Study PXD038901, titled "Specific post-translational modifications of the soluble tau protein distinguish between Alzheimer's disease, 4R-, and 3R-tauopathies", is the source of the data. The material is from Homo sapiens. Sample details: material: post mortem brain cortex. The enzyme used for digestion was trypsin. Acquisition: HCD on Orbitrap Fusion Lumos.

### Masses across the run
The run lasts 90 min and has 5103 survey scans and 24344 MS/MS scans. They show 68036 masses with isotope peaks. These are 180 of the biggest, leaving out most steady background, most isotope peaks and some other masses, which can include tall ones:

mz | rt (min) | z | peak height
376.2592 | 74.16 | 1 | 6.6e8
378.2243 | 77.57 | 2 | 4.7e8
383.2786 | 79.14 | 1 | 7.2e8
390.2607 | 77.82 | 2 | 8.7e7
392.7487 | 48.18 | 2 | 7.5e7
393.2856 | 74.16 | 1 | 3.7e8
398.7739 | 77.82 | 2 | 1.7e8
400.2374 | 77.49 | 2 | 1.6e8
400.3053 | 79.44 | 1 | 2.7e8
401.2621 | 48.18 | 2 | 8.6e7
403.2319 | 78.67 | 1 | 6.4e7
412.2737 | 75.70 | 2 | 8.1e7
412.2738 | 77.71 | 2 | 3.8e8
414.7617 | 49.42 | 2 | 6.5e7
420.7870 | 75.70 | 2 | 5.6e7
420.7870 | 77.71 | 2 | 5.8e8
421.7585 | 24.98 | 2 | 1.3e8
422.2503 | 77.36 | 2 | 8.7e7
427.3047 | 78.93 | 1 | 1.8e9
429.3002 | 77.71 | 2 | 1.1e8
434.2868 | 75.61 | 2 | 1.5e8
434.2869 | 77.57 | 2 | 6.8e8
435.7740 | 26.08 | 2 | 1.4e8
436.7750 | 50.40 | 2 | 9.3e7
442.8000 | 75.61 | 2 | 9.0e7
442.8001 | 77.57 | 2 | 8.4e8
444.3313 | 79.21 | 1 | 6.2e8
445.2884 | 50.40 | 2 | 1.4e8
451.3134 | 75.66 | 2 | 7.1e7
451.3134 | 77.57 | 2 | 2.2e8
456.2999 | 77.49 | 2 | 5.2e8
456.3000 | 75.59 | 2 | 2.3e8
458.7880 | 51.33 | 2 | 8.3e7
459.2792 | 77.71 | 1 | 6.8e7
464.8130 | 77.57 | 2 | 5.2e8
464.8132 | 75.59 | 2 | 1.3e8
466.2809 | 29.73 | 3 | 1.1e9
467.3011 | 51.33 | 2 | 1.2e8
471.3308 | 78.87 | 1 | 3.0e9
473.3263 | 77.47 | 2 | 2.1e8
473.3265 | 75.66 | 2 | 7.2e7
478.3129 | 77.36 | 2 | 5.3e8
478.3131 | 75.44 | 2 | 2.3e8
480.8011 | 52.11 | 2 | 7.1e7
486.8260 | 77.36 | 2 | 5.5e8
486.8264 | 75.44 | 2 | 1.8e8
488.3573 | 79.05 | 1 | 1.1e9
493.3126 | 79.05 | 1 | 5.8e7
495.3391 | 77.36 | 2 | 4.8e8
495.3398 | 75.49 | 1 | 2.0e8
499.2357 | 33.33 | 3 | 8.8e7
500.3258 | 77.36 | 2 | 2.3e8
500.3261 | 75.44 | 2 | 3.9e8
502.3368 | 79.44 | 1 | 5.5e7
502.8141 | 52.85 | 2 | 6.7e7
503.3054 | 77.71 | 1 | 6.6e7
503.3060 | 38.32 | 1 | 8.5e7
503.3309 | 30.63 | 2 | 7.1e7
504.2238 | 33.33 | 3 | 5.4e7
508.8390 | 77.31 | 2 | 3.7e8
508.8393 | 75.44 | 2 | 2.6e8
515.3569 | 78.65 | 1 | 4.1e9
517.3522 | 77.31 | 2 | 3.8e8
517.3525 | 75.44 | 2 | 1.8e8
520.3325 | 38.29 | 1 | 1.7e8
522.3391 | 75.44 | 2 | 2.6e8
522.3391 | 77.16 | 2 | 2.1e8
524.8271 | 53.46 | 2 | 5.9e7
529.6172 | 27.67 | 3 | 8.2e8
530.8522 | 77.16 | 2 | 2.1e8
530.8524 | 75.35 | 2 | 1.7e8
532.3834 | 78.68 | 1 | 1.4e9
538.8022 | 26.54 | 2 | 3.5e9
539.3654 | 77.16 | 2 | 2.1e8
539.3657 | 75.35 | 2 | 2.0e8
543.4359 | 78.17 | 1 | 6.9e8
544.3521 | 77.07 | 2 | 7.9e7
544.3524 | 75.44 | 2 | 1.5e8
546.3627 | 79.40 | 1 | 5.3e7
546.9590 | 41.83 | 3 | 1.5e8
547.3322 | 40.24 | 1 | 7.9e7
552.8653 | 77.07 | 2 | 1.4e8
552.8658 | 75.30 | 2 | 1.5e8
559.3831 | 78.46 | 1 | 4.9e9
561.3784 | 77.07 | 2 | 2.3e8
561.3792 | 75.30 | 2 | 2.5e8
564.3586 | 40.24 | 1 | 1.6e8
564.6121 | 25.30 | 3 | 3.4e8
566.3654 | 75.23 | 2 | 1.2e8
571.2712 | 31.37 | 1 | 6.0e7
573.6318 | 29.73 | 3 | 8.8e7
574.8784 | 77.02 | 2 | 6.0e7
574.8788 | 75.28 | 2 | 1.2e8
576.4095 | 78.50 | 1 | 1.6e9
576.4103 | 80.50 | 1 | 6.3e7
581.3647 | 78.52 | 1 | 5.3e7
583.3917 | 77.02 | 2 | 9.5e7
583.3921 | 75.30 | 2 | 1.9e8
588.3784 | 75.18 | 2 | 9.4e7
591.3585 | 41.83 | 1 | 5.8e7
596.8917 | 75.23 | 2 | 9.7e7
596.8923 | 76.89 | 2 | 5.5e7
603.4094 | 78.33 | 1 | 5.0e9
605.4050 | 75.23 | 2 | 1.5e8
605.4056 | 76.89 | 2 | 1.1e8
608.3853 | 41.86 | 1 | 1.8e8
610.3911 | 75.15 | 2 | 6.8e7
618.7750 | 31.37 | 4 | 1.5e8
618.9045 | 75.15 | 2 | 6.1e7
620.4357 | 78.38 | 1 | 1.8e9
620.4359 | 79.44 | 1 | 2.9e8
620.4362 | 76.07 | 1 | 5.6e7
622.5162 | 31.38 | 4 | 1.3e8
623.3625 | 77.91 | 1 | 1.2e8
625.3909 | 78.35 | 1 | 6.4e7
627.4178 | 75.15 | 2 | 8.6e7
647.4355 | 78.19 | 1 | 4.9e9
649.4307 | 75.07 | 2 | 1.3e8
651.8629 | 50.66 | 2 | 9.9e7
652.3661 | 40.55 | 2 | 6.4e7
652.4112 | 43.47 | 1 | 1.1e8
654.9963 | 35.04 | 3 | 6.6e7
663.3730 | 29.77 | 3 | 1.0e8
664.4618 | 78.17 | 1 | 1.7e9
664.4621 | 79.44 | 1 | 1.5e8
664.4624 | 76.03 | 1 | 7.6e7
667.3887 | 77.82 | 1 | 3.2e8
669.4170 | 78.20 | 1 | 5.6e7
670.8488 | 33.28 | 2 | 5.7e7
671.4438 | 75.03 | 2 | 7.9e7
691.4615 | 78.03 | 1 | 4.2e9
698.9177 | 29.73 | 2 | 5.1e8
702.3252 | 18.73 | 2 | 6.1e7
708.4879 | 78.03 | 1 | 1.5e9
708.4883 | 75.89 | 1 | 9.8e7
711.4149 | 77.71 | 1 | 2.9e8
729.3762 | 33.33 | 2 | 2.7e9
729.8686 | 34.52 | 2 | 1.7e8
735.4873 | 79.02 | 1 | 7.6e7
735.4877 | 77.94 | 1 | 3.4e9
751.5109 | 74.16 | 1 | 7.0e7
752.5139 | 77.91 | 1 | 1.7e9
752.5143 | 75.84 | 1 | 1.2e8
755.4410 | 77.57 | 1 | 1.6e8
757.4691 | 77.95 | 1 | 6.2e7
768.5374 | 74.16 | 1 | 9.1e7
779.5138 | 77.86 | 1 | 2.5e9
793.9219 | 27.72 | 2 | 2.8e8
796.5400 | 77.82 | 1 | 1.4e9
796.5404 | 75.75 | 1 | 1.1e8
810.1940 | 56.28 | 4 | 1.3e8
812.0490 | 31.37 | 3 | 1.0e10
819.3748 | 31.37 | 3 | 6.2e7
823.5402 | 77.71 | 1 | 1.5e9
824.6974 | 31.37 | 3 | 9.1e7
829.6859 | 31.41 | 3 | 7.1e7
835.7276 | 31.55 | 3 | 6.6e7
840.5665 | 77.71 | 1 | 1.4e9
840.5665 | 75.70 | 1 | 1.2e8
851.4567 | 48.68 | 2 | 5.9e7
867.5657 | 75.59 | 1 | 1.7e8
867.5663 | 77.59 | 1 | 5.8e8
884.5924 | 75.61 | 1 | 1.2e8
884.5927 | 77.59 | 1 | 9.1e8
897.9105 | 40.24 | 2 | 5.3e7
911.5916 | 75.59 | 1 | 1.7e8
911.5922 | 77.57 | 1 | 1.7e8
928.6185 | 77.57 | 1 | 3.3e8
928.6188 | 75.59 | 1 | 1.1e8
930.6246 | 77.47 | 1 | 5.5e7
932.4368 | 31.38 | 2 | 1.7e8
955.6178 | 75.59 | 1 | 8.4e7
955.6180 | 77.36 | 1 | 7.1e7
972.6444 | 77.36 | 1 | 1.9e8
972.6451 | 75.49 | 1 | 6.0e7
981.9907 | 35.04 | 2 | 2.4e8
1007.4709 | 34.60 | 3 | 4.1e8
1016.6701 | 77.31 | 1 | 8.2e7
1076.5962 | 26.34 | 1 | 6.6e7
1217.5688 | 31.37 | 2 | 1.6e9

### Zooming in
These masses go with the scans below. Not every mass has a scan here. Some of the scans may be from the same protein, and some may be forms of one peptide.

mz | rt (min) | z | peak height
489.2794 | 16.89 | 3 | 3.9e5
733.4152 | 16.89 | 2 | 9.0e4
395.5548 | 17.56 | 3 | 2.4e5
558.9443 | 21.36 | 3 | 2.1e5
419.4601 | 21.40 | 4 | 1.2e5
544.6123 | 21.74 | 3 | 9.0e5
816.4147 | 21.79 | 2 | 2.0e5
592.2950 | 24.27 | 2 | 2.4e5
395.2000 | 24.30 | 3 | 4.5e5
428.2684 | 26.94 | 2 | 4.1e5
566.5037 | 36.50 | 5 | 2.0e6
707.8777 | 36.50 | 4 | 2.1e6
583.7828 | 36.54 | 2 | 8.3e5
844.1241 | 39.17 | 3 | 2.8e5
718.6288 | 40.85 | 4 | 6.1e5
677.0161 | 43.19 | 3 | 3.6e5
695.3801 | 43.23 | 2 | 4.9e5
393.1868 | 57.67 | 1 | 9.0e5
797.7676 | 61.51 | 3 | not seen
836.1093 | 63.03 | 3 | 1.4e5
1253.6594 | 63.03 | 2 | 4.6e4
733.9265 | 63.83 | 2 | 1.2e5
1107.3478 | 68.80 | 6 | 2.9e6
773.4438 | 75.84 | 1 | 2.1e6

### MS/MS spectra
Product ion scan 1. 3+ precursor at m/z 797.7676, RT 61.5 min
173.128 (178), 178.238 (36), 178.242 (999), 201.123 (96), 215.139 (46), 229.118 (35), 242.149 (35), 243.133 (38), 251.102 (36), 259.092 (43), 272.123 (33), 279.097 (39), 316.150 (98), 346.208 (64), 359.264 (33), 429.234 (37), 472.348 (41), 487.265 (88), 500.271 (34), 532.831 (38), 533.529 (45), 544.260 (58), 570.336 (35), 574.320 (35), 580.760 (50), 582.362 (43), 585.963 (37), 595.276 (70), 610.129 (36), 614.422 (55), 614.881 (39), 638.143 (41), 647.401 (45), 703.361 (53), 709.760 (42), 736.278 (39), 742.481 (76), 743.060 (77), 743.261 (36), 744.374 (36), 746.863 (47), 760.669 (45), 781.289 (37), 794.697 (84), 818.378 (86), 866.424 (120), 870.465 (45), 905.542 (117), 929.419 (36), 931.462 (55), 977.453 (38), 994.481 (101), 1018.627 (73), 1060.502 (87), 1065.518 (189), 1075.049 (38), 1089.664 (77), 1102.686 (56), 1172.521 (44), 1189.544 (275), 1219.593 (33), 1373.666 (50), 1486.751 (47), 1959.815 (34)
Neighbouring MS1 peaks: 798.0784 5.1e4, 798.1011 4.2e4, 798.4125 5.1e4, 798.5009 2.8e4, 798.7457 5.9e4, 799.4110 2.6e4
First choice: (carb)-FRLENDLEELALYQIQLLK
Confidence in the match: more likely than not
From: Bifunctional coenzyme A synthase (COASY, Q13057), if the peptide is right
What each peak is:
173.128 178 ?
178.238 36 ?
178.242 999 ?
201.123 96 ?
215.139 46 ?
229.118 35 ?
242.149 35 ?
243.133 38 ?
251.102 36 ?
259.092 43 ?
272.123 33 ?
279.097 39 ?
316.150 98 ?
346.208 64 ?
359.264 33 ?
429.234 37 ?
472.348 41 ?
487.265 88 ?
500.271 34 ?
532.831 38 ?
533.529 45 ?
544.260 58 ?
570.336 35 ?
574.320 35 ?
580.760 50 ?
582.362 43 ?
585.963 37 ?
595.276 70 b9^2+
610.129 36 ?
614.422 55 y5
614.881 39 ?
638.143 41 ?
647.401 45 ?
703.361 53 ?
709.760 42 ?
736.278 39 ?
742.481 76 y6
743.060 77 ?
743.261 36 ?
744.374 36 ?
746.863 47 ?
760.669 45 ?
781.289 37 ?
794.697 84 ?
818.378 86 b6
866.424 120 ?
870.465 45 ?
905.542 117 y7
929.419 36 ?
931.462 55 b7
977.453 38 ?
994.481 101 ?
1018.627 73 y8
1060.502 87 b8
1065.518 189 ?
1075.049 38 ?
1089.664 77 y9
1102.686 56 ?
1172.521 44 b9-NH3
1189.544 275 b9
1219.593 33 ?
1373.666 50 b11
1486.751 47 b12
1959.815 34 ?

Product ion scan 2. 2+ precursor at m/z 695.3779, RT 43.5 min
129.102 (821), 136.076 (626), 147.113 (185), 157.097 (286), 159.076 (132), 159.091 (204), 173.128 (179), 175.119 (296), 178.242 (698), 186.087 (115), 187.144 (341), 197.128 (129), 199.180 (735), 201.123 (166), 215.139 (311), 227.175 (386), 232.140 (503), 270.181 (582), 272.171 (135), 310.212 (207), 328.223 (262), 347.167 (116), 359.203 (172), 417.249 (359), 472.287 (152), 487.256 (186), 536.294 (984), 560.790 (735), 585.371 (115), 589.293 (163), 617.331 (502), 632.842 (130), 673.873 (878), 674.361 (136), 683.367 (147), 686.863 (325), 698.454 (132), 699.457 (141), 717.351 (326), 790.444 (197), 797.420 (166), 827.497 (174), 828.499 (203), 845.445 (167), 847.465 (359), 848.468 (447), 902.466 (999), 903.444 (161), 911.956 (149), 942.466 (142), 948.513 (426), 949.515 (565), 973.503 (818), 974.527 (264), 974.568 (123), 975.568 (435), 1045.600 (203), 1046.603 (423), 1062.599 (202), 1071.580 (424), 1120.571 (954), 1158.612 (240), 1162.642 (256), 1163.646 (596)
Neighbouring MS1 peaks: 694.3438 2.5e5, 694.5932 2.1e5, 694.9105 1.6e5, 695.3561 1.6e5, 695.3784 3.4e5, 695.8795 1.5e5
First choice: (carb)-LIFAGKQLEDGR
Confidence in the match: highly likely
From: Ubiquitin-ribosomal protein eL40 fusion protein (UBA52, P62987) (or a close relative)
What each peak is:
129.102 821 a1
136.076 626 ?
147.113 185 ?
157.097 286 b1
159.076 132 ?
159.091 204 ?
173.128 179 ?
175.119 296 y1
178.242 698 ?
186.087 115 ?
187.144 341 ?
197.128 129 ?
199.180 735 ?
201.123 166 ?
215.139 311 ?
227.175 386 ?
232.140 503 y2
270.181 582 b2
272.171 135 ?
310.212 207 ?
328.223 262 ?
347.167 116 y3
359.203 172 ?
417.249 359 b3
472.287 152 ?
487.256 186 y9^2+
536.294 984 ?
560.790 735 y10^2+
585.371 115 ?
589.293 163 y5
617.331 502 y11^2+
632.842 130 ?
673.873 878 ?
674.361 136 ?
683.367 147 ?
686.863 325 parent-NH3^2+
698.454 132 ?
699.457 141 ?
717.351 326 y6
790.444 197 ?
797.420 166 ?
827.497 174 ?
828.499 203 ?
845.445 167 y7
847.465 359 ?
848.468 447 ?
902.466 999 y8
903.444 161 ?
911.956 149 ?
942.466 142 ?
948.513 426 ?
949.515 565 ?
973.503 818 y9
974.527 264 ?
974.568 123 ?
975.568 435 ?
1045.600 203 ?
1046.603 423 ?
1062.599 202 ?
1071.580 424 ?
1120.571 954 y10
1158.612 240 b10
1162.642 256 ?
1163.646 596 ?

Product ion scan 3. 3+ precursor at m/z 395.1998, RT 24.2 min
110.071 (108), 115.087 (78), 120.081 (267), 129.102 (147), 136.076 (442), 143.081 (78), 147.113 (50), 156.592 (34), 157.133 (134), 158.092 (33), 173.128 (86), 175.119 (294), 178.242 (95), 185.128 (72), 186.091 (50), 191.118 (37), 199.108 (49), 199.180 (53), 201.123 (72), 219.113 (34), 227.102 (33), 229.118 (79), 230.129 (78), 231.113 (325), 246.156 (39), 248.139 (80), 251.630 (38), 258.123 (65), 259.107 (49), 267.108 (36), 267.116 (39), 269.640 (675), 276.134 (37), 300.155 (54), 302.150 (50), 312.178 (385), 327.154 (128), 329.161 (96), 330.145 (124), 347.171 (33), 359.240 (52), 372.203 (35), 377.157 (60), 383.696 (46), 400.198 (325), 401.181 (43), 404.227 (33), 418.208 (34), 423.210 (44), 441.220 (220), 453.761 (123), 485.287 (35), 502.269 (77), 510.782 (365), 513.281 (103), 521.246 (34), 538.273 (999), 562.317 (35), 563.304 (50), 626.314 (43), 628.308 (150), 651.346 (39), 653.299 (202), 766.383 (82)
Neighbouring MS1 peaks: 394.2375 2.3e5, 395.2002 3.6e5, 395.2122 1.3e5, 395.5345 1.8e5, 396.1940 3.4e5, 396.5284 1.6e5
First choice: QFAALDPEHR
Confidence in the match: almost certain
From: PHD finger protein 24 (PHF24, Q9UPV7)
What each peak is:
110.071 108 imm. H
115.087 78 internal-AA-CO
120.081 267 imm. F
129.102 147 ?
136.076 442 ?
143.081 78 internal-AA
147.113 50 ?
156.592 34 y2^2+
157.133 134 internal-AL-CO
158.092 33 y1-NH3
173.128 86 ?
175.119 294 y1
178.242 95 ?
185.128 72 internal-AL
186.091 50 ?
191.118 37 internal-FA-CO
199.108 49 internal-PE-CO
199.180 53 ?
201.123 72 internal-LD-CO
219.113 34 internal-FA
227.102 33 internal-PE
229.118 79 internal-LD
230.129 78 ?
231.113 325 ?
246.156 39 ?
248.139 80 a2
251.630 38 ?
258.123 65 b2-H2O
259.107 49 b2-NH3
267.108 36 internal-EH
267.116 39 ?
269.640 675 y4^2+
276.134 37 b2
300.155 54 internal-ALD
302.150 50 ?
312.178 385 y2
327.154 128 y5^2+
329.161 96 b3-H2O
330.145 124 b3-NH3
347.171 33 b3
359.240 52 ?
372.203 35 ?
377.157 60 ?
383.696 46 y6^2+
400.198 325 b4-H2O
401.181 43 b4-NH3
404.227 33 ?
418.208 34 b4
423.210 44 y3-H2O
441.220 220 y3
453.761 123 ?
485.287 35 ?
502.269 77 ?
510.782 365 ?
513.281 103 b5-H2O
521.246 34 y4-NH3
538.273 999 y4
562.317 35 ?
563.304 50 ?
626.314 43 ?
628.308 150 b6-H2O
651.346 39 ?
653.299 202 y5
766.383 82 y6

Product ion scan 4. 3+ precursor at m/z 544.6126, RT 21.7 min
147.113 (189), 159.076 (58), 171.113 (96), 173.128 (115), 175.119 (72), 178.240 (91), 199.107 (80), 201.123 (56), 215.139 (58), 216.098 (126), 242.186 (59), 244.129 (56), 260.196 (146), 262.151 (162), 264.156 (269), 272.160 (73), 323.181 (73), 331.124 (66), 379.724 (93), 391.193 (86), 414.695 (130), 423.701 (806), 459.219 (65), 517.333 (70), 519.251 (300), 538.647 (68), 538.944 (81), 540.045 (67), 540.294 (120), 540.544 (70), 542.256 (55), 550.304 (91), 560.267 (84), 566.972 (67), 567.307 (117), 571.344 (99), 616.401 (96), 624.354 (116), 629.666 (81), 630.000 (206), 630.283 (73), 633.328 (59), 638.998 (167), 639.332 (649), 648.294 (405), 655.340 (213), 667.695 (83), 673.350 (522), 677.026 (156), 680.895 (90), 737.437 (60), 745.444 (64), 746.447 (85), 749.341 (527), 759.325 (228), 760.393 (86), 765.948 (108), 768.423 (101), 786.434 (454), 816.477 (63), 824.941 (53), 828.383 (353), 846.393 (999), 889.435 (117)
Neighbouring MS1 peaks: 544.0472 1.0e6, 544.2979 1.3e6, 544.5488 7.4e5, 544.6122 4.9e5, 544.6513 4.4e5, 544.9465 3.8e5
First choice: SQDKTLLPTEQESR
Confidence in the match: almost certain
From: PHD finger protein 24 (PHF24, Q9UPV7)
What each peak is:
147.113 189 ?
159.076 58 ?
171.113 96 internal-PT-CO
173.128 115 ?
175.119 72 y1
178.240 91 ?
199.107 80 internal-PT
201.123 56 ?
215.139 58 internal-TL
216.098 126 b2
242.186 59 ?
244.129 56 internal-DK
260.196 146 ?
262.151 162 y2
264.156 269 ?
272.160 73 ?
323.181 73 ?
331.124 66 b3
379.724 93 ?
391.193 86 y3
414.695 130 y7-H2O^2+
423.701 806 y7^2+
459.219 65 b4
517.333 70 ?
519.251 300 y4
538.647 68 ?
538.944 81 ?
540.045 67 ?
540.294 120 ?
540.544 70 ?
542.256 55 b5-H2O
550.304 91 ?
560.267 84 b5
566.972 67 ?
567.307 117 ?
571.344 99 ?
616.401 96 ?
624.354 116 ?
629.666 81 ?
630.000 206 ?
630.283 73 y5-H2O
633.328 59 ?
638.998 167 ?
639.332 649 ?
648.294 405 y5
655.340 213 b6-H2O
667.695 83 ?
673.350 522 b6
677.026 156 ?
680.895 90 ?
737.437 60 ?
745.444 64 ?
746.447 85 ?
749.341 527 y6
759.325 228 ?
760.393 86 ?
765.948 108 ?
768.423 101 b7-H2O
786.434 454 b7
816.477 63 ?
824.941 53 ?
828.383 353 y7-H2O
846.393 999 y7
889.435 117 ?
Looks chimeric with: TGLIKGSGTAEVELKK/3 at m/z 544.32, with y1 147.113, b2 159.076, b3 272.160, y4 517.333, y5 616.401, y6 745.444, y7 816.477

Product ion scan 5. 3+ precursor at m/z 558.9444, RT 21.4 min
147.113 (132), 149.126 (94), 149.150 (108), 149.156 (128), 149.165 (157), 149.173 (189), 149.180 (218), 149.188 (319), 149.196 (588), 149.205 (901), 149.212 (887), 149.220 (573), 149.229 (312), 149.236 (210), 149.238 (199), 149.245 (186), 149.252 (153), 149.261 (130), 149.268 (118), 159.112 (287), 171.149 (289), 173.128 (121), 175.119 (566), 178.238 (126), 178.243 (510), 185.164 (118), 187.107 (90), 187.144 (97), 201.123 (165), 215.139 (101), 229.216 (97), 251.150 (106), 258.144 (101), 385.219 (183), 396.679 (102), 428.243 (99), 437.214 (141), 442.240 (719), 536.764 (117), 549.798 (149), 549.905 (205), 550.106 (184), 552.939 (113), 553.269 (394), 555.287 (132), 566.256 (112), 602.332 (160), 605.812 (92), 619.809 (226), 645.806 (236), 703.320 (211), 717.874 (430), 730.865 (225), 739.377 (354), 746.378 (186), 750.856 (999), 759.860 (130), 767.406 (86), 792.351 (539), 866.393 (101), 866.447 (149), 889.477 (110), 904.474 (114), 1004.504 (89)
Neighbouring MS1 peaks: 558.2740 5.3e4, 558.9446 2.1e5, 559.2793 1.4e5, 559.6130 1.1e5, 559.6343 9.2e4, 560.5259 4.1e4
First choice: LRDGRGVEPEEFDR
Confidence in the match: almost certain
From: PHD finger protein 24 (PHF24, Q9UPV7)
What each peak is:
147.113 132 ?
149.126 94 ?
149.150 108 ?
149.156 128 ?
149.165 157 ?
149.173 189 ?
149.180 218 ?
149.188 319 ?
149.196 588 ?
149.205 901 ?
149.212 887 ?
149.220 573 ?
149.229 312 ?
149.236 210 ?
149.238 199 ?
149.245 186 ?
149.252 153 ?
149.261 130 ?
149.268 118 ?
159.112 287 ?
171.149 289 ?
173.128 121 ?
175.119 566 y1
178.238 126 ?
178.243 510 ?
185.164 118 ?
187.107 90 ?
187.144 97 ?
201.123 165 ?
215.139 101 ?
229.216 97 ?
251.150 106 ?
258.144 101 ?
385.219 183 b3
396.679 102 y6^2+
428.243 99 ?
437.214 141 y3
442.240 719 b4
536.764 117 ?
549.798 149 ?
549.905 205 ?
550.106 184 ?
552.939 113 parent-H2O^3+
553.269 394 parent-NH3^3+
555.287 132 b10^2+
566.256 112 y4
602.332 160 ?
605.812 92 ?
619.809 226 b11^2+
645.806 236 y11^2+
703.320 211 y12^2+
717.874 430 ?
730.865 225 ?
739.377 354 ?
746.378 186 ?
750.856 999 b13^2+
759.860 130 ?
767.406 86 ?
792.351 539 y6
866.393 101 ?
866.447 149 b8-NH3
889.477 110 ?
904.474 114 ?
1004.504 89 ?

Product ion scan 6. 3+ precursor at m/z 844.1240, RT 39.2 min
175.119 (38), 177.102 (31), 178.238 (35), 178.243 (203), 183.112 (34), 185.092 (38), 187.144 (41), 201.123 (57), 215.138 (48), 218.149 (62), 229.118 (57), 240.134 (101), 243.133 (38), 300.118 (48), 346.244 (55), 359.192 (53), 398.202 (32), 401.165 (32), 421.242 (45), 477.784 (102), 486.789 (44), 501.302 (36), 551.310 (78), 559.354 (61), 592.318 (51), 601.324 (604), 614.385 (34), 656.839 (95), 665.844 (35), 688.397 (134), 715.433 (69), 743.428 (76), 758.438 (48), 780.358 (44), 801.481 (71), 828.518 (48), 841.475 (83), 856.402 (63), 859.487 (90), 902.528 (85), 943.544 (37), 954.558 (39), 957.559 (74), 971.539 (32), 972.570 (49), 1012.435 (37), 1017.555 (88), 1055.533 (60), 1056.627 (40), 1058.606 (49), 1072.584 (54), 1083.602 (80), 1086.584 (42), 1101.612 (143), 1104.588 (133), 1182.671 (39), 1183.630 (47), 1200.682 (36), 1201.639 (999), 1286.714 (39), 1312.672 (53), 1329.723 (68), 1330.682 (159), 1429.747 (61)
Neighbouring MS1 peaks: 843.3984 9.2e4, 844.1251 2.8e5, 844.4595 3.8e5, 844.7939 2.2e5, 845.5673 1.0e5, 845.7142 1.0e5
First choice: (carb)-TLTGKTITLEVEPSDTIENVKAK
Confidence in the match: highly likely
From: Ubiquitin-ribosomal protein eL40 fusion protein (UBA52, P62987) (or a close relative)
What each peak is:
175.119 38 ?
177.102 31 ?
178.238 35 ?
178.243 203 ?
183.112 34 ?
185.092 38 internal-PS
187.144 41 internal-LT-CO
201.123 57 y2-NH3
215.138 48 internal-LT
218.149 62 y2
229.118 57 internal-EV
240.134 101 b2-H2O
243.133 38 internal-LE
300.118 48 internal-PSD
346.244 55 y3
359.192 53 b3
398.202 32 b4-H2O
401.165 32 internal-PSDT
421.242 45 b8-H2O^2+
477.784 102 b9-H2O^2+
486.789 44 b9^2+
501.302 36 ?
551.310 78 b10^2+
559.354 61 y5
592.318 51 y11-H2O^2+
601.324 604 y11^2+
614.385 34 ?
656.839 95 y12-H2O^2+
665.844 35 y12^2+
688.397 134 y6
715.433 69 ?
743.428 76 ?
758.438 48 b7
780.358 44 ?
801.481 71 y7
828.518 48 ?
841.475 83 b8-H2O
856.402 63 ?
859.487 90 b8
902.528 85 y8
943.544 37 ?
954.558 39 b9-H2O
957.559 74 ?
971.539 32 ?
972.570 49 b9
1012.435 37 ?
1017.555 88 y9
1055.533 60 ?
1056.627 40 ?
1058.606 49 ?
1072.584 54 ?
1083.602 80 b10-H2O
1086.584 42 y20^2+
1101.612 143 b10
1104.588 133 y10
1182.671 39 b11-H2O
1183.630 47 y11-H2O
1200.682 36 b11
1201.639 999 y11
1286.714 39 ?
1312.672 53 y12-H2O
1329.723 68 b12
1330.682 159 y12
1429.747 61 y13

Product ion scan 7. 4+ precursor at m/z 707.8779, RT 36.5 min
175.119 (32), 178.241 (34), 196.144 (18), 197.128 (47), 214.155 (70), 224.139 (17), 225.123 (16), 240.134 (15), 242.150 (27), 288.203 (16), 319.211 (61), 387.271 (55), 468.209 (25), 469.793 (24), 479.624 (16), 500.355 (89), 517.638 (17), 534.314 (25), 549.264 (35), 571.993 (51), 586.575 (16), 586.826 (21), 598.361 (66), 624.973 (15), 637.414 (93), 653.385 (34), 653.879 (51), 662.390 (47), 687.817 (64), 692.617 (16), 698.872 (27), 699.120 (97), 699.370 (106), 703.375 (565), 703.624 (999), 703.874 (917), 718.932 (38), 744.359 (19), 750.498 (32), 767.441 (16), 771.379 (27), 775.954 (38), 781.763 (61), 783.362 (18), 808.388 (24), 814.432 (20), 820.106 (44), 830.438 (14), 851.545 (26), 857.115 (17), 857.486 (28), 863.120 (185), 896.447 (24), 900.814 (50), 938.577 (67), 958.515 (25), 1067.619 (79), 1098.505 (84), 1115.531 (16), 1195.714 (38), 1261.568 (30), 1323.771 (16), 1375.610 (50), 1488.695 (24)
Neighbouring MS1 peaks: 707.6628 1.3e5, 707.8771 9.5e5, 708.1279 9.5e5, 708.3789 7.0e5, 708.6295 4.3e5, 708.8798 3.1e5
First choice: QLEDGRTLSDYNIQKESTLHLVLR
Confidence in the match: almost certain
From: Ubiquitin-ribosomal protein eL40 fusion protein (UBA52, P62987) (or a close relative)
What each peak is:
175.119 32 y1
178.241 34 ?
196.144 18 ?
197.128 47 ?
214.155 70 a2
224.139 17 b2-H2O
225.123 16 b2-NH3
240.134 15 ?
242.150 27 b2
288.203 16 y2
319.211 61 y5^2+
387.271 55 y3
468.209 25 b4-H2O
469.793 24 y8^2+
479.624 16 y12^3+
500.355 89 y4
517.638 17 y13^3+
534.314 25 y9^2+
549.264 35 b10-H2O^2+
571.993 51 y14^3+
586.575 16 ?
586.826 21 ?
598.361 66 y10^2+
624.973 15 ?
637.414 93 y5
653.385 34 y11-H2O^2+
653.879 51 y11-NH3^2+
662.390 47 y11^2+
687.817 64 b12-H2O^2+
692.617 16 ?
698.872 27 ?
699.120 97 ?
699.370 106 ?
703.375 565 parent-H2O^4+
703.624 999 parent-NH3^4+
703.874 917 parent-NH3^4+ isotope
718.932 38 y12^2+
744.359 19 b13-H2O^2+
750.498 32 y6
767.441 16 y13-NH3^2+
771.379 27 ?
775.954 38 y13^2+
781.763 61 y20^3+
783.362 18 b7-NH3
808.388 24 b14-H2O^2+
814.432 20 ?
820.106 44 y21^3+
830.438 14 ?
851.545 26 y7
857.115 17 ?
857.486 28 y14^2+
863.120 185 y22^3+
896.447 24 b8-NH3
900.814 50 y23^3+
938.577 67 y8
958.515 25 y16^2+
1067.619 79 y9
1098.505 84 b10-NH3
1115.531 16 b10
1195.714 38 y10
1261.568 30 b11-NH3
1323.771 16 y11
1375.610 50 b12-NH3
1488.695 24 b13-NH3

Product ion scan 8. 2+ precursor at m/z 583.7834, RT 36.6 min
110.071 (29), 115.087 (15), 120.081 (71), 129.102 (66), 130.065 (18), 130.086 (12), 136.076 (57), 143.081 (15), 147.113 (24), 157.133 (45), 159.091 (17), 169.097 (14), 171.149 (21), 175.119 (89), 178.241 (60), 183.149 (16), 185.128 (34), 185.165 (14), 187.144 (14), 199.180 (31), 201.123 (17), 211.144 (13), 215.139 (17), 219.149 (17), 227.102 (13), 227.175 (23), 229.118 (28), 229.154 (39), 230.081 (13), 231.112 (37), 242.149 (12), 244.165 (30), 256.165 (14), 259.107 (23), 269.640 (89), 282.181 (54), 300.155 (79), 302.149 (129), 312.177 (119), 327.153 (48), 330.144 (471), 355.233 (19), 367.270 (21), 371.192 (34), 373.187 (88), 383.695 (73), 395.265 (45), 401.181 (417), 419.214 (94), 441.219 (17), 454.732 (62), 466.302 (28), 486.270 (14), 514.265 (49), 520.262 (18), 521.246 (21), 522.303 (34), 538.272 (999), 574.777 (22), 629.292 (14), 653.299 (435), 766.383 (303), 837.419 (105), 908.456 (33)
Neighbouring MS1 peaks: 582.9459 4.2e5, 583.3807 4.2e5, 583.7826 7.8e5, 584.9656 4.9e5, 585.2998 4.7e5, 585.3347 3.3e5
Against scan 3, this peptide measures about 17.03 Da lighter. Shared peaks include scan 3's y1, y2, y3, y4, y5, y5^2+, y6 and y6^2+. Shifted by that mass: scan 3's b2 to 259.107, b3 to 330.144, b4 to 401.181.
First choice: (pyro)-QFAALDPEHR
Confidence in the match: almost certain
From: PHD finger protein 24 (PHF24, Q9UPV7)
What each peak is:
110.071 29 imm. H
115.087 15 internal-AA-CO
120.081 71 imm. F
129.102 66 ?
130.065 18 ?
130.086 12 ?
136.076 57 ?
143.081 15 internal-AA
147.113 24 ?
157.133 45 internal-AL-CO
159.091 17 ?
169.097 14 ?
171.149 21 ?
175.119 89 y1
178.241 60 ?
183.149 16 ?
185.128 34 internal-AL
185.165 14 ?
187.144 14 ?
199.180 31 ?
201.123 17 internal-LD-CO
211.144 13 ?
215.139 17 ?
219.149 17 ?
227.102 13 internal-PE
227.175 23 ?
229.118 28 internal-LD
229.154 39 ?
230.081 13 ?
231.112 37 a2
242.149 12 ?
244.165 30 ?
256.165 14 internal-AAL
259.107 23 b2
269.640 89 ?
282.181 54 ?
300.155 79 internal-ALD
302.149 129 a3
312.177 119 y2
327.153 48 y5^2+
330.144 471 b3
355.233 19 ?
367.270 21 ?
371.192 34 internal-AALD
373.187 88 a4
383.695 73 y6^2+
395.265 45 ?
401.181 417 b4
419.214 94 y7^2+
441.219 17 y3
454.732 62 y8^2+
466.302 28 ?
486.270 14 a5
514.265 49 b5
520.262 18 y4-H2O
521.246 21 y4-NH3
522.303 34 ?
538.272 999 y4
574.777 22 parent-H2O^2+
629.292 14 b6
653.299 435 y5
766.383 303 y6
837.419 105 y7
908.456 33 y8

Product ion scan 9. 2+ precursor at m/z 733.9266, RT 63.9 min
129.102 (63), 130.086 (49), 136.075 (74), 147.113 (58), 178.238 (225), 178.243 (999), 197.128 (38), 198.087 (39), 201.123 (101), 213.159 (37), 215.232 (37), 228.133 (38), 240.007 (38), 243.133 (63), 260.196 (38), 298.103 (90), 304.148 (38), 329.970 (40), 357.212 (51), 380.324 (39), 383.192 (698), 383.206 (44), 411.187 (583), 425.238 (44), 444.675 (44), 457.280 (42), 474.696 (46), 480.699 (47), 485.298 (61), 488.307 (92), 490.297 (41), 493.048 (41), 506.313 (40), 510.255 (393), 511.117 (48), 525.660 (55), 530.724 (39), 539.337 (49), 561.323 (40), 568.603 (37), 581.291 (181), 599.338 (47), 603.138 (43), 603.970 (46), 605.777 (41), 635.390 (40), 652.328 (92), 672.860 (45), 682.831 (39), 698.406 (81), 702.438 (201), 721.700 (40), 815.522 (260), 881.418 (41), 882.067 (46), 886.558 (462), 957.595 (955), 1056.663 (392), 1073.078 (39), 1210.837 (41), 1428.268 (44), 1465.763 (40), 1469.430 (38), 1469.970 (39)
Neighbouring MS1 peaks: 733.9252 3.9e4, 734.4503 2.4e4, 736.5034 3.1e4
First choice: (pyro)-QADIVAALTLEVLK
Confidence in the match: almost certain
From: Histidine ammonia-lyase (HAL, P42357)
What each peak is:
129.102 63 y1-H2O
130.086 49 y1-NH3
136.075 74 ?
147.113 58 y1
178.238 225 ?
178.243 999 ?
197.128 38 ?
198.087 39 ?
201.123 101 ?
213.159 37 internal-IV
215.232 37 ?
228.133 38 ?
240.007 38 ?
243.133 63 internal-LE
260.196 38 y2
298.103 90 b3
304.148 38 ?
329.970 40 ?
357.212 51 internal-AALT
380.324 39 ?
383.192 698 a4
383.206 44 ?
411.187 583 b4
425.238 44 ?
444.675 44 ?
457.280 42 ?
474.696 46 ?
480.699 47 ?
485.298 61 ?
488.307 92 y4
490.297 41 ?
493.048 41 ?
506.313 40 ?
510.255 393 b5
511.117 48 ?
525.660 55 ?
530.724 39 ?
539.337 49 ?
561.323 40 ?
568.603 37 ?
581.291 181 b6
599.338 47 ?
603.138 43 ?
603.970 46 ?
605.777 41 ?
635.390 40 ?
652.328 92 b7
672.860 45 ?
682.831 39 ?
698.406 81 ?
702.438 201 y6
721.700 40 ?
815.522 260 y7
881.418 41 ?
882.067 46 ?
886.558 462 y8
957.595 955 y9
1056.663 392 y10
1073.078 39 ?
1210.837 41 ?
1428.268 44 ?
1465.763 40 ?
1469.430 38 ?
1469.970 39 ?

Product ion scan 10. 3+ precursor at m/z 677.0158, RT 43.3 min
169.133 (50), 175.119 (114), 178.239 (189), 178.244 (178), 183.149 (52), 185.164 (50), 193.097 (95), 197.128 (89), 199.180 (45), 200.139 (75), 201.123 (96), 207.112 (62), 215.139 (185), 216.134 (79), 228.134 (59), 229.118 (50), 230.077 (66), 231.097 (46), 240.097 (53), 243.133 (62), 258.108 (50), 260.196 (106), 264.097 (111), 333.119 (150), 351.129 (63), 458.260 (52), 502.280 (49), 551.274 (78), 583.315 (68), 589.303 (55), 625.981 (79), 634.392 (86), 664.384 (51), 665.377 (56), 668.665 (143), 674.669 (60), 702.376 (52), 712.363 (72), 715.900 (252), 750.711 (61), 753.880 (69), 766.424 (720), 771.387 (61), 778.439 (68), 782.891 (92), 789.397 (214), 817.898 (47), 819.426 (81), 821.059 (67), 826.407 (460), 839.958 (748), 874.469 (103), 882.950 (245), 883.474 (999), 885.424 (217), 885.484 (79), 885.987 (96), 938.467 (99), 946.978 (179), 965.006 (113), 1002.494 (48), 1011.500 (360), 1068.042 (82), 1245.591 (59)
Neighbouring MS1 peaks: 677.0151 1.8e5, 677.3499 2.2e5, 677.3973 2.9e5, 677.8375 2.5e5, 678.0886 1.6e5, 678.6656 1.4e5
First choice: (carb)-GYSFTTTAEREIVRDIK
Confidence in the match: less likely
From: Actin, cytoplasmic 2 (ACTG1, P63261) (or a close relative), if the peptide is right
What each peak is:
169.133 50 ?
175.119 114 ?
178.239 189 ?
178.244 178 ?
183.149 52 ?
185.164 50 ?
193.097 95 ?
197.128 89 ?
199.180 45 ?
200.139 75 ?
201.123 96 internal-DI-CO
207.112 62 ?
215.139 185 internal-EI-CO
216.134 79 ?
228.134 59 ?
229.118 50 internal-DI
230.077 66 ?
231.097 46 ?
240.097 53 ?
243.133 62 internal-EI
258.108 50 ?
260.196 106 y2
264.097 111 b2
333.119 150 b3-H2O
351.129 63 b3
458.260 52 ?
502.280 49 ?
551.274 78 ?
583.315 68 ?
589.303 55 ?
625.981 79 ?
634.392 86 ?
664.384 51 ?
665.377 56 y11^2+
668.665 143 ?
674.669 60 ?
702.376 52 ?
712.363 72 ?
715.900 252 y12^2+
750.711 61 ?
753.880 69 ?
766.424 720 y13^2+
771.387 61 ?
778.439 68 ?
782.891 92 ?
789.397 214 ?
817.898 47 ?
819.426 81 ?
821.059 67 ?
826.407 460 ?
839.958 748 y14^2+
874.469 103 y15-H2O^2+
882.950 245 ?
883.474 999 y15^2+
885.424 217 b15^2+
885.484 79 ?
885.987 96 ?
938.467 99 ?
946.978 179 ?
965.006 113 y16^2+
1002.494 48 ?
1011.500 360 ?
1068.042 82 ?
1245.591 59 ?

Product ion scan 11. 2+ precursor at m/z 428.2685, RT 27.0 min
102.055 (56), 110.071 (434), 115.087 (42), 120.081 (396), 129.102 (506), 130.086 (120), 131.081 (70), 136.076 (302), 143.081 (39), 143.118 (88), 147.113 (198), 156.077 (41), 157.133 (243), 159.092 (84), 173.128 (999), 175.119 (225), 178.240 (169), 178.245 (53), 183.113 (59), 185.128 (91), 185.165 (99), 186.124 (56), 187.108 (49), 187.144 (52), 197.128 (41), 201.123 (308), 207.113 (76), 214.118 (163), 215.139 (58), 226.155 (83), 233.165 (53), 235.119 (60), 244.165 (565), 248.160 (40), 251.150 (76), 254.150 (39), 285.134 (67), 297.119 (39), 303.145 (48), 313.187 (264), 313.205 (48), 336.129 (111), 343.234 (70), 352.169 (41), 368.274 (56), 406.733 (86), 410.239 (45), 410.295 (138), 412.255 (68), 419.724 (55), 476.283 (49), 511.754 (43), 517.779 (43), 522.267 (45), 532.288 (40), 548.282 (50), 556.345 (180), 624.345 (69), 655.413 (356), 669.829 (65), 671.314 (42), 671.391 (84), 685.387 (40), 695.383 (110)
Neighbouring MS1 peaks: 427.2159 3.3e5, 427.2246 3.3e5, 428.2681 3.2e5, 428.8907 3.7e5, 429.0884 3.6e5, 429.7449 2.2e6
First choice: SLVNVVPK
Confidence in the match: almost certain
From: Cyclin-dependent kinase 5 (CDK5, Q00535)
What each peak is:
102.055 56 ?
110.071 434 ?
115.087 42 ?
120.081 396 ?
129.102 506 y1-H2O
130.086 120 y1-NH3
131.081 70 ?
136.076 302 ?
143.081 39 ?
143.118 88 ?
147.113 198 y1
156.077 41 ?
157.133 243 ?
159.092 84 ?
173.128 999 a2
175.119 225 ?
178.240 169 ?
178.245 53 ?
183.113 59 b2-H2O
185.128 91 ?
185.165 99 ?
186.124 56 ?
187.108 49 ?
187.144 52 ?
197.128 41 ?
201.123 308 b2
207.113 76 ?
214.118 163 ?
215.139 58 ?
226.155 83 y2-H2O
233.165 53 ?
235.119 60 ?
244.165 565 y2
248.160 40 ?
251.150 76 ?
254.150 39 ?
285.134 67 ?
297.119 39 ?
303.145 48 ?
313.187 264 internal-VNV
313.205 48 ?
336.129 111 ?
343.234 70 y3
352.169 41 ?
368.274 56 ?
406.733 86 ?
410.239 45 internal-NVVP
410.295 138 ?
412.255 68 internal-VNVV
419.724 55 ?
476.283 49 ?
511.754 43 ?
517.779 43 ?
522.267 45 ?
532.288 40 ?
548.282 50 ?
556.345 180 y5
624.345 69 ?
655.413 356 y6
669.829 65 ?
671.314 42 ?
671.391 84 ?
685.387 40 ?
695.383 110 ?

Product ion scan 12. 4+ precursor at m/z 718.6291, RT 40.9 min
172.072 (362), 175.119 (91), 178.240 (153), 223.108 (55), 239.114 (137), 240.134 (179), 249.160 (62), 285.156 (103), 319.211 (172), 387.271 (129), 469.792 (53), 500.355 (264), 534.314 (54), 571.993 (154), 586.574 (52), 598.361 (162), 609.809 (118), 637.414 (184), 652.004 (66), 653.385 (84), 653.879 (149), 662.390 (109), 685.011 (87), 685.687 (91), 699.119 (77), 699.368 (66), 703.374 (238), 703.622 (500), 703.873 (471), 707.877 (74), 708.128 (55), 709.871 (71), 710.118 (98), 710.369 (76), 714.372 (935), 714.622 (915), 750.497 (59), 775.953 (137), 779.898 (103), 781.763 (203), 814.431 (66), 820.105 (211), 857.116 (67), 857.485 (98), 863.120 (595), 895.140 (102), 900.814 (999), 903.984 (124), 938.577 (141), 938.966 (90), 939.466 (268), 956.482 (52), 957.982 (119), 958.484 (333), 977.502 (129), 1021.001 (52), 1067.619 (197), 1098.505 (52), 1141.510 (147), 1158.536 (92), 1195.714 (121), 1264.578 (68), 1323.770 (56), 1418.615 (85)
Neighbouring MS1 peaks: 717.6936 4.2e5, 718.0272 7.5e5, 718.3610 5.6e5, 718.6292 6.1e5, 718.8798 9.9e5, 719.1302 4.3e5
Compared with scan 7, this peptide measures about 43.00 Da heavier. The peaks in common include that scan's y11^2+, y13^2+, y14^2+, y14^3+, y20^3+, y21^3+, y22^3+ and y23^3+. Shifted by that mass: scan 7's b2 to 285.156, b10 to 1158.536.
First choice: (carb)-QLEDGRTLSDYNIQKESTLHLVLR
Confidence in the match: highly likely
From: Ubiquitin-ribosomal protein eL40 fusion protein (UBA52, P62987) (or a close relative)
What each peak is:
172.072 362 b1
175.119 91 y1
178.240 153 ?
223.108 55 ?
239.114 137 ?
240.134 179 ?
249.160 62 ?
285.156 103 b2
319.211 172 y5^2+
387.271 129 y3
469.792 53 y8^2+
500.355 264 y4
534.314 54 y9^2+
571.993 154 y14^3+
586.574 52 ?
598.361 162 y10^2+
609.809 118 ?
637.414 184 y5
652.004 66 ?
653.385 84 y11-H2O^2+
653.879 149 y11-NH3^2+
662.390 109 y11^2+
685.011 87 ?
685.687 91 ?
699.119 77 ?
699.368 66 ?
703.374 238 ?
703.622 500 ?
703.873 471 ?
707.877 74 ?
708.128 55 ?
709.871 71 ?
710.118 98 ?
710.369 76 ?
714.372 935 parent-NH3^4+
714.622 915 parent-NH3^4+ isotope
750.497 59 y6
775.953 137 y13^2+
779.898 103 ?
781.763 203 y20^3+
814.431 66 ?
820.105 211 y21^3+
857.116 67 ?
857.485 98 y14^2+
863.120 595 y22^3+
895.140 102 ?
900.814 999 y23^3+
903.984 124 ?
938.577 141 y8
938.966 90 ?
939.466 268 ?
956.482 52 b8
957.982 119 ?
958.484 333 ?
977.502 129 ?
1021.001 52 ?
1067.619 197 y9
1098.505 52 ?
1141.510 147 b10-NH3
1158.536 92 b10
1195.714 121 y10
1264.578 68 ?
1323.770 56 y11
1418.615 85 b12-NH3

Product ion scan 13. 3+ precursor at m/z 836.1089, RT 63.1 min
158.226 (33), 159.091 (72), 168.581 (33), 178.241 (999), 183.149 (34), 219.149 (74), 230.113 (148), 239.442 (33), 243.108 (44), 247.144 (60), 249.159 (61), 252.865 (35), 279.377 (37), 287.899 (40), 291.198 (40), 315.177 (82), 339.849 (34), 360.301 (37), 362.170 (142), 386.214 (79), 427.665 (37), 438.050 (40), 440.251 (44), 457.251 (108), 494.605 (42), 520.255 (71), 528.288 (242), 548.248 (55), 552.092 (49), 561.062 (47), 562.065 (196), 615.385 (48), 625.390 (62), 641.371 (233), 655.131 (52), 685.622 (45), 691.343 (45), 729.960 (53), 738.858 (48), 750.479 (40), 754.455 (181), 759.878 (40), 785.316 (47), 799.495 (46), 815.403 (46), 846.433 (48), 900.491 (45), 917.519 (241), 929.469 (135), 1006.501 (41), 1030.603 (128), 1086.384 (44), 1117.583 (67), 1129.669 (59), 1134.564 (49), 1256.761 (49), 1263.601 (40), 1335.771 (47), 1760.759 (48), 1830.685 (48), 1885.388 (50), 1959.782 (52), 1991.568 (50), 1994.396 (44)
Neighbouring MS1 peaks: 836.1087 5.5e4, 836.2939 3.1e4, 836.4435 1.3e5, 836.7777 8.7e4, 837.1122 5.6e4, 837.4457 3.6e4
First choice: FVDWPTFLQENVLYILAARPN
Confidence in the match: almost certain
From: PHD finger protein 24 (PHF24, Q9UPV7)
What each peak is:
158.226 33 ?
159.091 72 imm. W
168.581 33 ?
178.241 999 ?
183.149 34 ?
219.149 74 a2
230.113 148 y2
239.442 33 ?
243.108 44 ?
247.144 60 b2
249.159 61 ?
252.865 35 ?
279.377 37 ?
287.899 40 ?
291.198 40 ?
315.177 82 ?
339.849 34 ?
360.301 37 ?
362.170 142 b3
386.214 79 y3
427.665 37 ?
438.050 40 ?
440.251 44 ?
457.251 108 y4
494.605 42 ?
520.255 71 a4
528.288 242 y5
548.248 55 b4
552.092 49 ?
561.062 47 ?
562.065 196 ?
615.385 48 ?
625.390 62 ?
641.371 233 y6
655.131 52 ?
685.622 45 ?
691.343 45 ?
729.960 53 ?
738.858 48 ?
750.479 40 ?
754.455 181 y7
759.878 40 ?
785.316 47 ?
799.495 46 ?
815.403 46 ?
846.433 48 ?
900.491 45 y8-NH3
917.519 241 y8
929.469 135 ?
1006.501 41 b8
1030.603 128 y9
1086.384 44 ?
1117.583 67 ?
1129.669 59 y10
1134.564 49 b9
1256.761 49 ?
1263.601 40 b10
1335.771 47 ?
1760.759 48 ?
1830.685 48 ?
1885.388 50 ?
1959.782 52 ?
1991.568 50 ?
1994.396 44 ?

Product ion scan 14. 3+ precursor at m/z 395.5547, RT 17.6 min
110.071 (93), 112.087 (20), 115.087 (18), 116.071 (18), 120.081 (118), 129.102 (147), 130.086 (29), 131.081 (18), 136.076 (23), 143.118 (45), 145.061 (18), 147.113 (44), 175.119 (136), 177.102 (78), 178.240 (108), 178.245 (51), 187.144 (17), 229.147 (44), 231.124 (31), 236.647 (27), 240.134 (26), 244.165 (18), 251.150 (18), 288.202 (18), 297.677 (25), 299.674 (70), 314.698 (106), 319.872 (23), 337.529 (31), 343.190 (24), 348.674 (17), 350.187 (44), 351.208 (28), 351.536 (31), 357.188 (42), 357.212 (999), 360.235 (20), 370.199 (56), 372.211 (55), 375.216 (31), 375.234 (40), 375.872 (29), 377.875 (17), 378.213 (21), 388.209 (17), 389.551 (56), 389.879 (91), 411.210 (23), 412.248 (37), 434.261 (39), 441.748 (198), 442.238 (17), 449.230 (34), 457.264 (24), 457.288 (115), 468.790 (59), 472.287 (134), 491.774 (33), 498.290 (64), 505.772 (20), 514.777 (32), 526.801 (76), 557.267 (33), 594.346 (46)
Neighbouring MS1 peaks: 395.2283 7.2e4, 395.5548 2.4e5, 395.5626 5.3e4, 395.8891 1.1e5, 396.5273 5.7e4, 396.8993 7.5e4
First choice: DGLRDRPSIR
Confidence in the match: almost certain
From: PHD finger protein 24 (PHF24, Q9UPV7)
What each peak is:
110.071 93 ?
112.087 20 imm. R-NH3
115.087 18 ?
116.071 18 ?
120.081 118 ?
129.102 147 ?
130.086 29 ?
131.081 18 ?
136.076 23 ?
143.118 45 ?
145.061 18 a2
147.113 44 ?
175.119 136 y1
177.102 78 ?
178.240 108 ?
178.245 51 ?
187.144 17 ?
229.147 44 ?
231.124 31 ?
236.647 27 y4^2+
240.134 26 ?
244.165 18 ?
251.150 18 ?
288.202 18 y2
297.677 25 ?
299.674 70 ?
314.698 106 y5^2+
319.872 23 ?
337.529 31 ?
343.190 24 ?
348.674 17 b6-NH3^2+
350.187 44 ?
351.208 28 ?
351.536 31 ?
357.188 42 b6^2+
357.212 999 y9^3+
360.235 20 ?
370.199 56 ?
372.211 55 y6^2+
375.216 31 ?
375.234 40 y3
375.872 29 ?
377.875 17 ?
378.213 21 ?
388.209 17 ?
389.551 56 parent-H2O^3+
389.879 91 parent-NH3^3+
411.210 23 ?
412.248 37 ?
434.261 39 ?
441.748 198 y7-NH3^2+
442.238 17 b4
449.230 34 b8^2+
457.264 24 ?
457.288 115 ?
468.790 59 ?
472.287 134 y4
491.774 33 ?
498.290 64 y8-NH3^2+
505.772 20 b9^2+
514.777 32 ?
526.801 76 y9-NH3^2+
557.267 33 b5
594.346 46 ?

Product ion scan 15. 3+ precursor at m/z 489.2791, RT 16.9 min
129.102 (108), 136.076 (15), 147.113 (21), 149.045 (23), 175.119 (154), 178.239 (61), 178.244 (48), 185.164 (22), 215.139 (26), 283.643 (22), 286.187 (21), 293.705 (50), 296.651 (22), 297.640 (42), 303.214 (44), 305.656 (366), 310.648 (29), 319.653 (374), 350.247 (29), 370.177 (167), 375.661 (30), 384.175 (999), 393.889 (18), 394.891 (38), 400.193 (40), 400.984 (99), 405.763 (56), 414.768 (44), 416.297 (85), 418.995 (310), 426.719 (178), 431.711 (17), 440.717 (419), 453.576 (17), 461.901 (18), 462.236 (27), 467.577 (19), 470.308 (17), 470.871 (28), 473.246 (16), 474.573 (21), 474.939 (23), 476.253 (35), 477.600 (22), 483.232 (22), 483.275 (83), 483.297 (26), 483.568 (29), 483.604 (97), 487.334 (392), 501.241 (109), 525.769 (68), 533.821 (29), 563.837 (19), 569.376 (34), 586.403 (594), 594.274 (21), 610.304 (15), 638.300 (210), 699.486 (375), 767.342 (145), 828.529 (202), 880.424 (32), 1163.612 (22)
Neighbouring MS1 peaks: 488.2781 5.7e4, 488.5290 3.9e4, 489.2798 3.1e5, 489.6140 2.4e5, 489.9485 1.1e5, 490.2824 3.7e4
First choice: NRETHEIVALKR
Confidence in the match: almost certain
From: Cyclin-dependent kinase 5 (CDK5, Q00535)
What each peak is:
129.102 108 ?
136.076 15 ?
147.113 21 ?
149.045 23 ?
175.119 154 y1
178.239 61 ?
178.244 48 ?
185.164 22 ?
215.139 26 ?
283.643 22 ?
286.187 21 y2-NH3
293.705 50 y5^2+
296.651 22 ?
297.640 42 ?
303.214 44 y2
305.656 366 ?
310.648 29 b5-H2O^2+
319.653 374 b5^2+
350.247 29 y6^2+
370.177 167 ?
375.661 30 b6-NH3^2+
384.175 999 b6^2+
393.889 18 ?
394.891 38 ?
400.193 40 b3
400.984 99 ?
405.763 56 y7-H2O^2+
414.768 44 y7^2+
416.297 85 y3
418.995 310 ?
426.719 178 ?
431.711 17 b7-H2O^2+
440.717 419 b7^2+
453.576 17 ?
461.901 18 ?
462.236 27 ?
467.577 19 ?
470.308 17 y4-NH3
470.871 28 ?
473.246 16 a4
474.573 21 ?
474.939 23 ?
476.253 35 ?
477.600 22 ?
483.232 22 b4-H2O
483.275 83 parent-H2O^3+
483.297 26 y8^2+
483.568 29 ?
483.604 97 parent-NH3^3+
487.334 392 y4
501.241 109 b4
525.769 68 b9^2+
533.821 29 y9^2+
563.837 19 ?
569.376 34 y5-NH3
586.403 594 y5
594.274 21 ?
610.304 15 a5
638.300 210 b5
699.486 375 y6
767.342 145 b6
828.529 202 y7
880.424 32 b7
1163.612 22 b10

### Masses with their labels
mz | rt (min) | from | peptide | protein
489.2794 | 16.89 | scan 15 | NRETHEIVALKR | CDK5
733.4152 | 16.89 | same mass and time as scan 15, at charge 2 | NRETHEIVALKR | CDK5
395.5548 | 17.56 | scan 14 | DGLRDRPSIR | PHF24
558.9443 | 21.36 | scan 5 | LRDGRGVEPEEFDR | PHF24
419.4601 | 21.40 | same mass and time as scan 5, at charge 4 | LRDGRGVEPEEFDR | PHF24
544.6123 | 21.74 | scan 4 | SQDKTLLPTEQESR | PHF24
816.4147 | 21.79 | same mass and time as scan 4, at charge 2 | SQDKTLLPTEQESR | PHF24
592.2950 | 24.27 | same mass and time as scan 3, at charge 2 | QFAALDPEHR | PHF24
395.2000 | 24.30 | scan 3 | QFAALDPEHR | PHF24
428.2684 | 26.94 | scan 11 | SLVNVVPK | CDK5
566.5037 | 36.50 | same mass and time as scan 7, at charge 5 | QLEDGRTLSDYNIQKESTLHLVLR | UBA52 (or a close relative)
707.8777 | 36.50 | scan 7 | QLEDGRTLSDYNIQKESTLHLVLR | UBA52 (or a close relative)
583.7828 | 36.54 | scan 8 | (pyro)-QFAALDPEHR | PHF24
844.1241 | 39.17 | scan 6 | (carb)-TLTGKTITLEVEPSDTIENVKAK | UBA52 (or a close relative)
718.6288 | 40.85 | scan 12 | (carb)-QLEDGRTLSDYNIQKESTLHLVLR | UBA52 (or a close relative)
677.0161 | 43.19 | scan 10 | (carb)-GYSFTTTAEREIVRDIK (only a guess) | ACTG1 (or a close relative), if the peptide is right
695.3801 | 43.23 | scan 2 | (carb)-LIFAGKQLEDGR | UBA52 (or a close relative)
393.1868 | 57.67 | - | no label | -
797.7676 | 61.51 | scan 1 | (carb)-FRLENDLEELALYQIQLLK (uncertain) | COASY, if the peptide is right
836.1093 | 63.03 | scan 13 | FVDWPTFLQENVLYILAARPN | PHF24
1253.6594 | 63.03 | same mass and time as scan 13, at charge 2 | FVDWPTFLQENVLYILAARPN | PHF24
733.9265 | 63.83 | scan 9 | (pyro)-QADIVAALTLEVLK | HAL
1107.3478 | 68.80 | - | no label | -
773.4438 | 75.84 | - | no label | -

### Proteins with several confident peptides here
- Scans 2, 6, 7 and 12: 3 peptides of Ubiquitin-ribosomal protein eL40 fusion protein (UBA52, P62987). These scans cover residues 7-29 and 43-72 of its 128 residues. Each could also come from a close relative.
- Scans 3, 4, 5, 8, 13 and 14: 5 peptides of PHD finger protein 24 (PHF24, Q9UPV7). These scans cover residues 26-35, 82-95, 251-260 and 356-390 of its 400 residues.
- Scans 11 and 15: 2 peptides of Cyclin-dependent kinase 5 (CDK5, Q00535). These scans cover residues 23-34 and 247-254 of its 292 residues.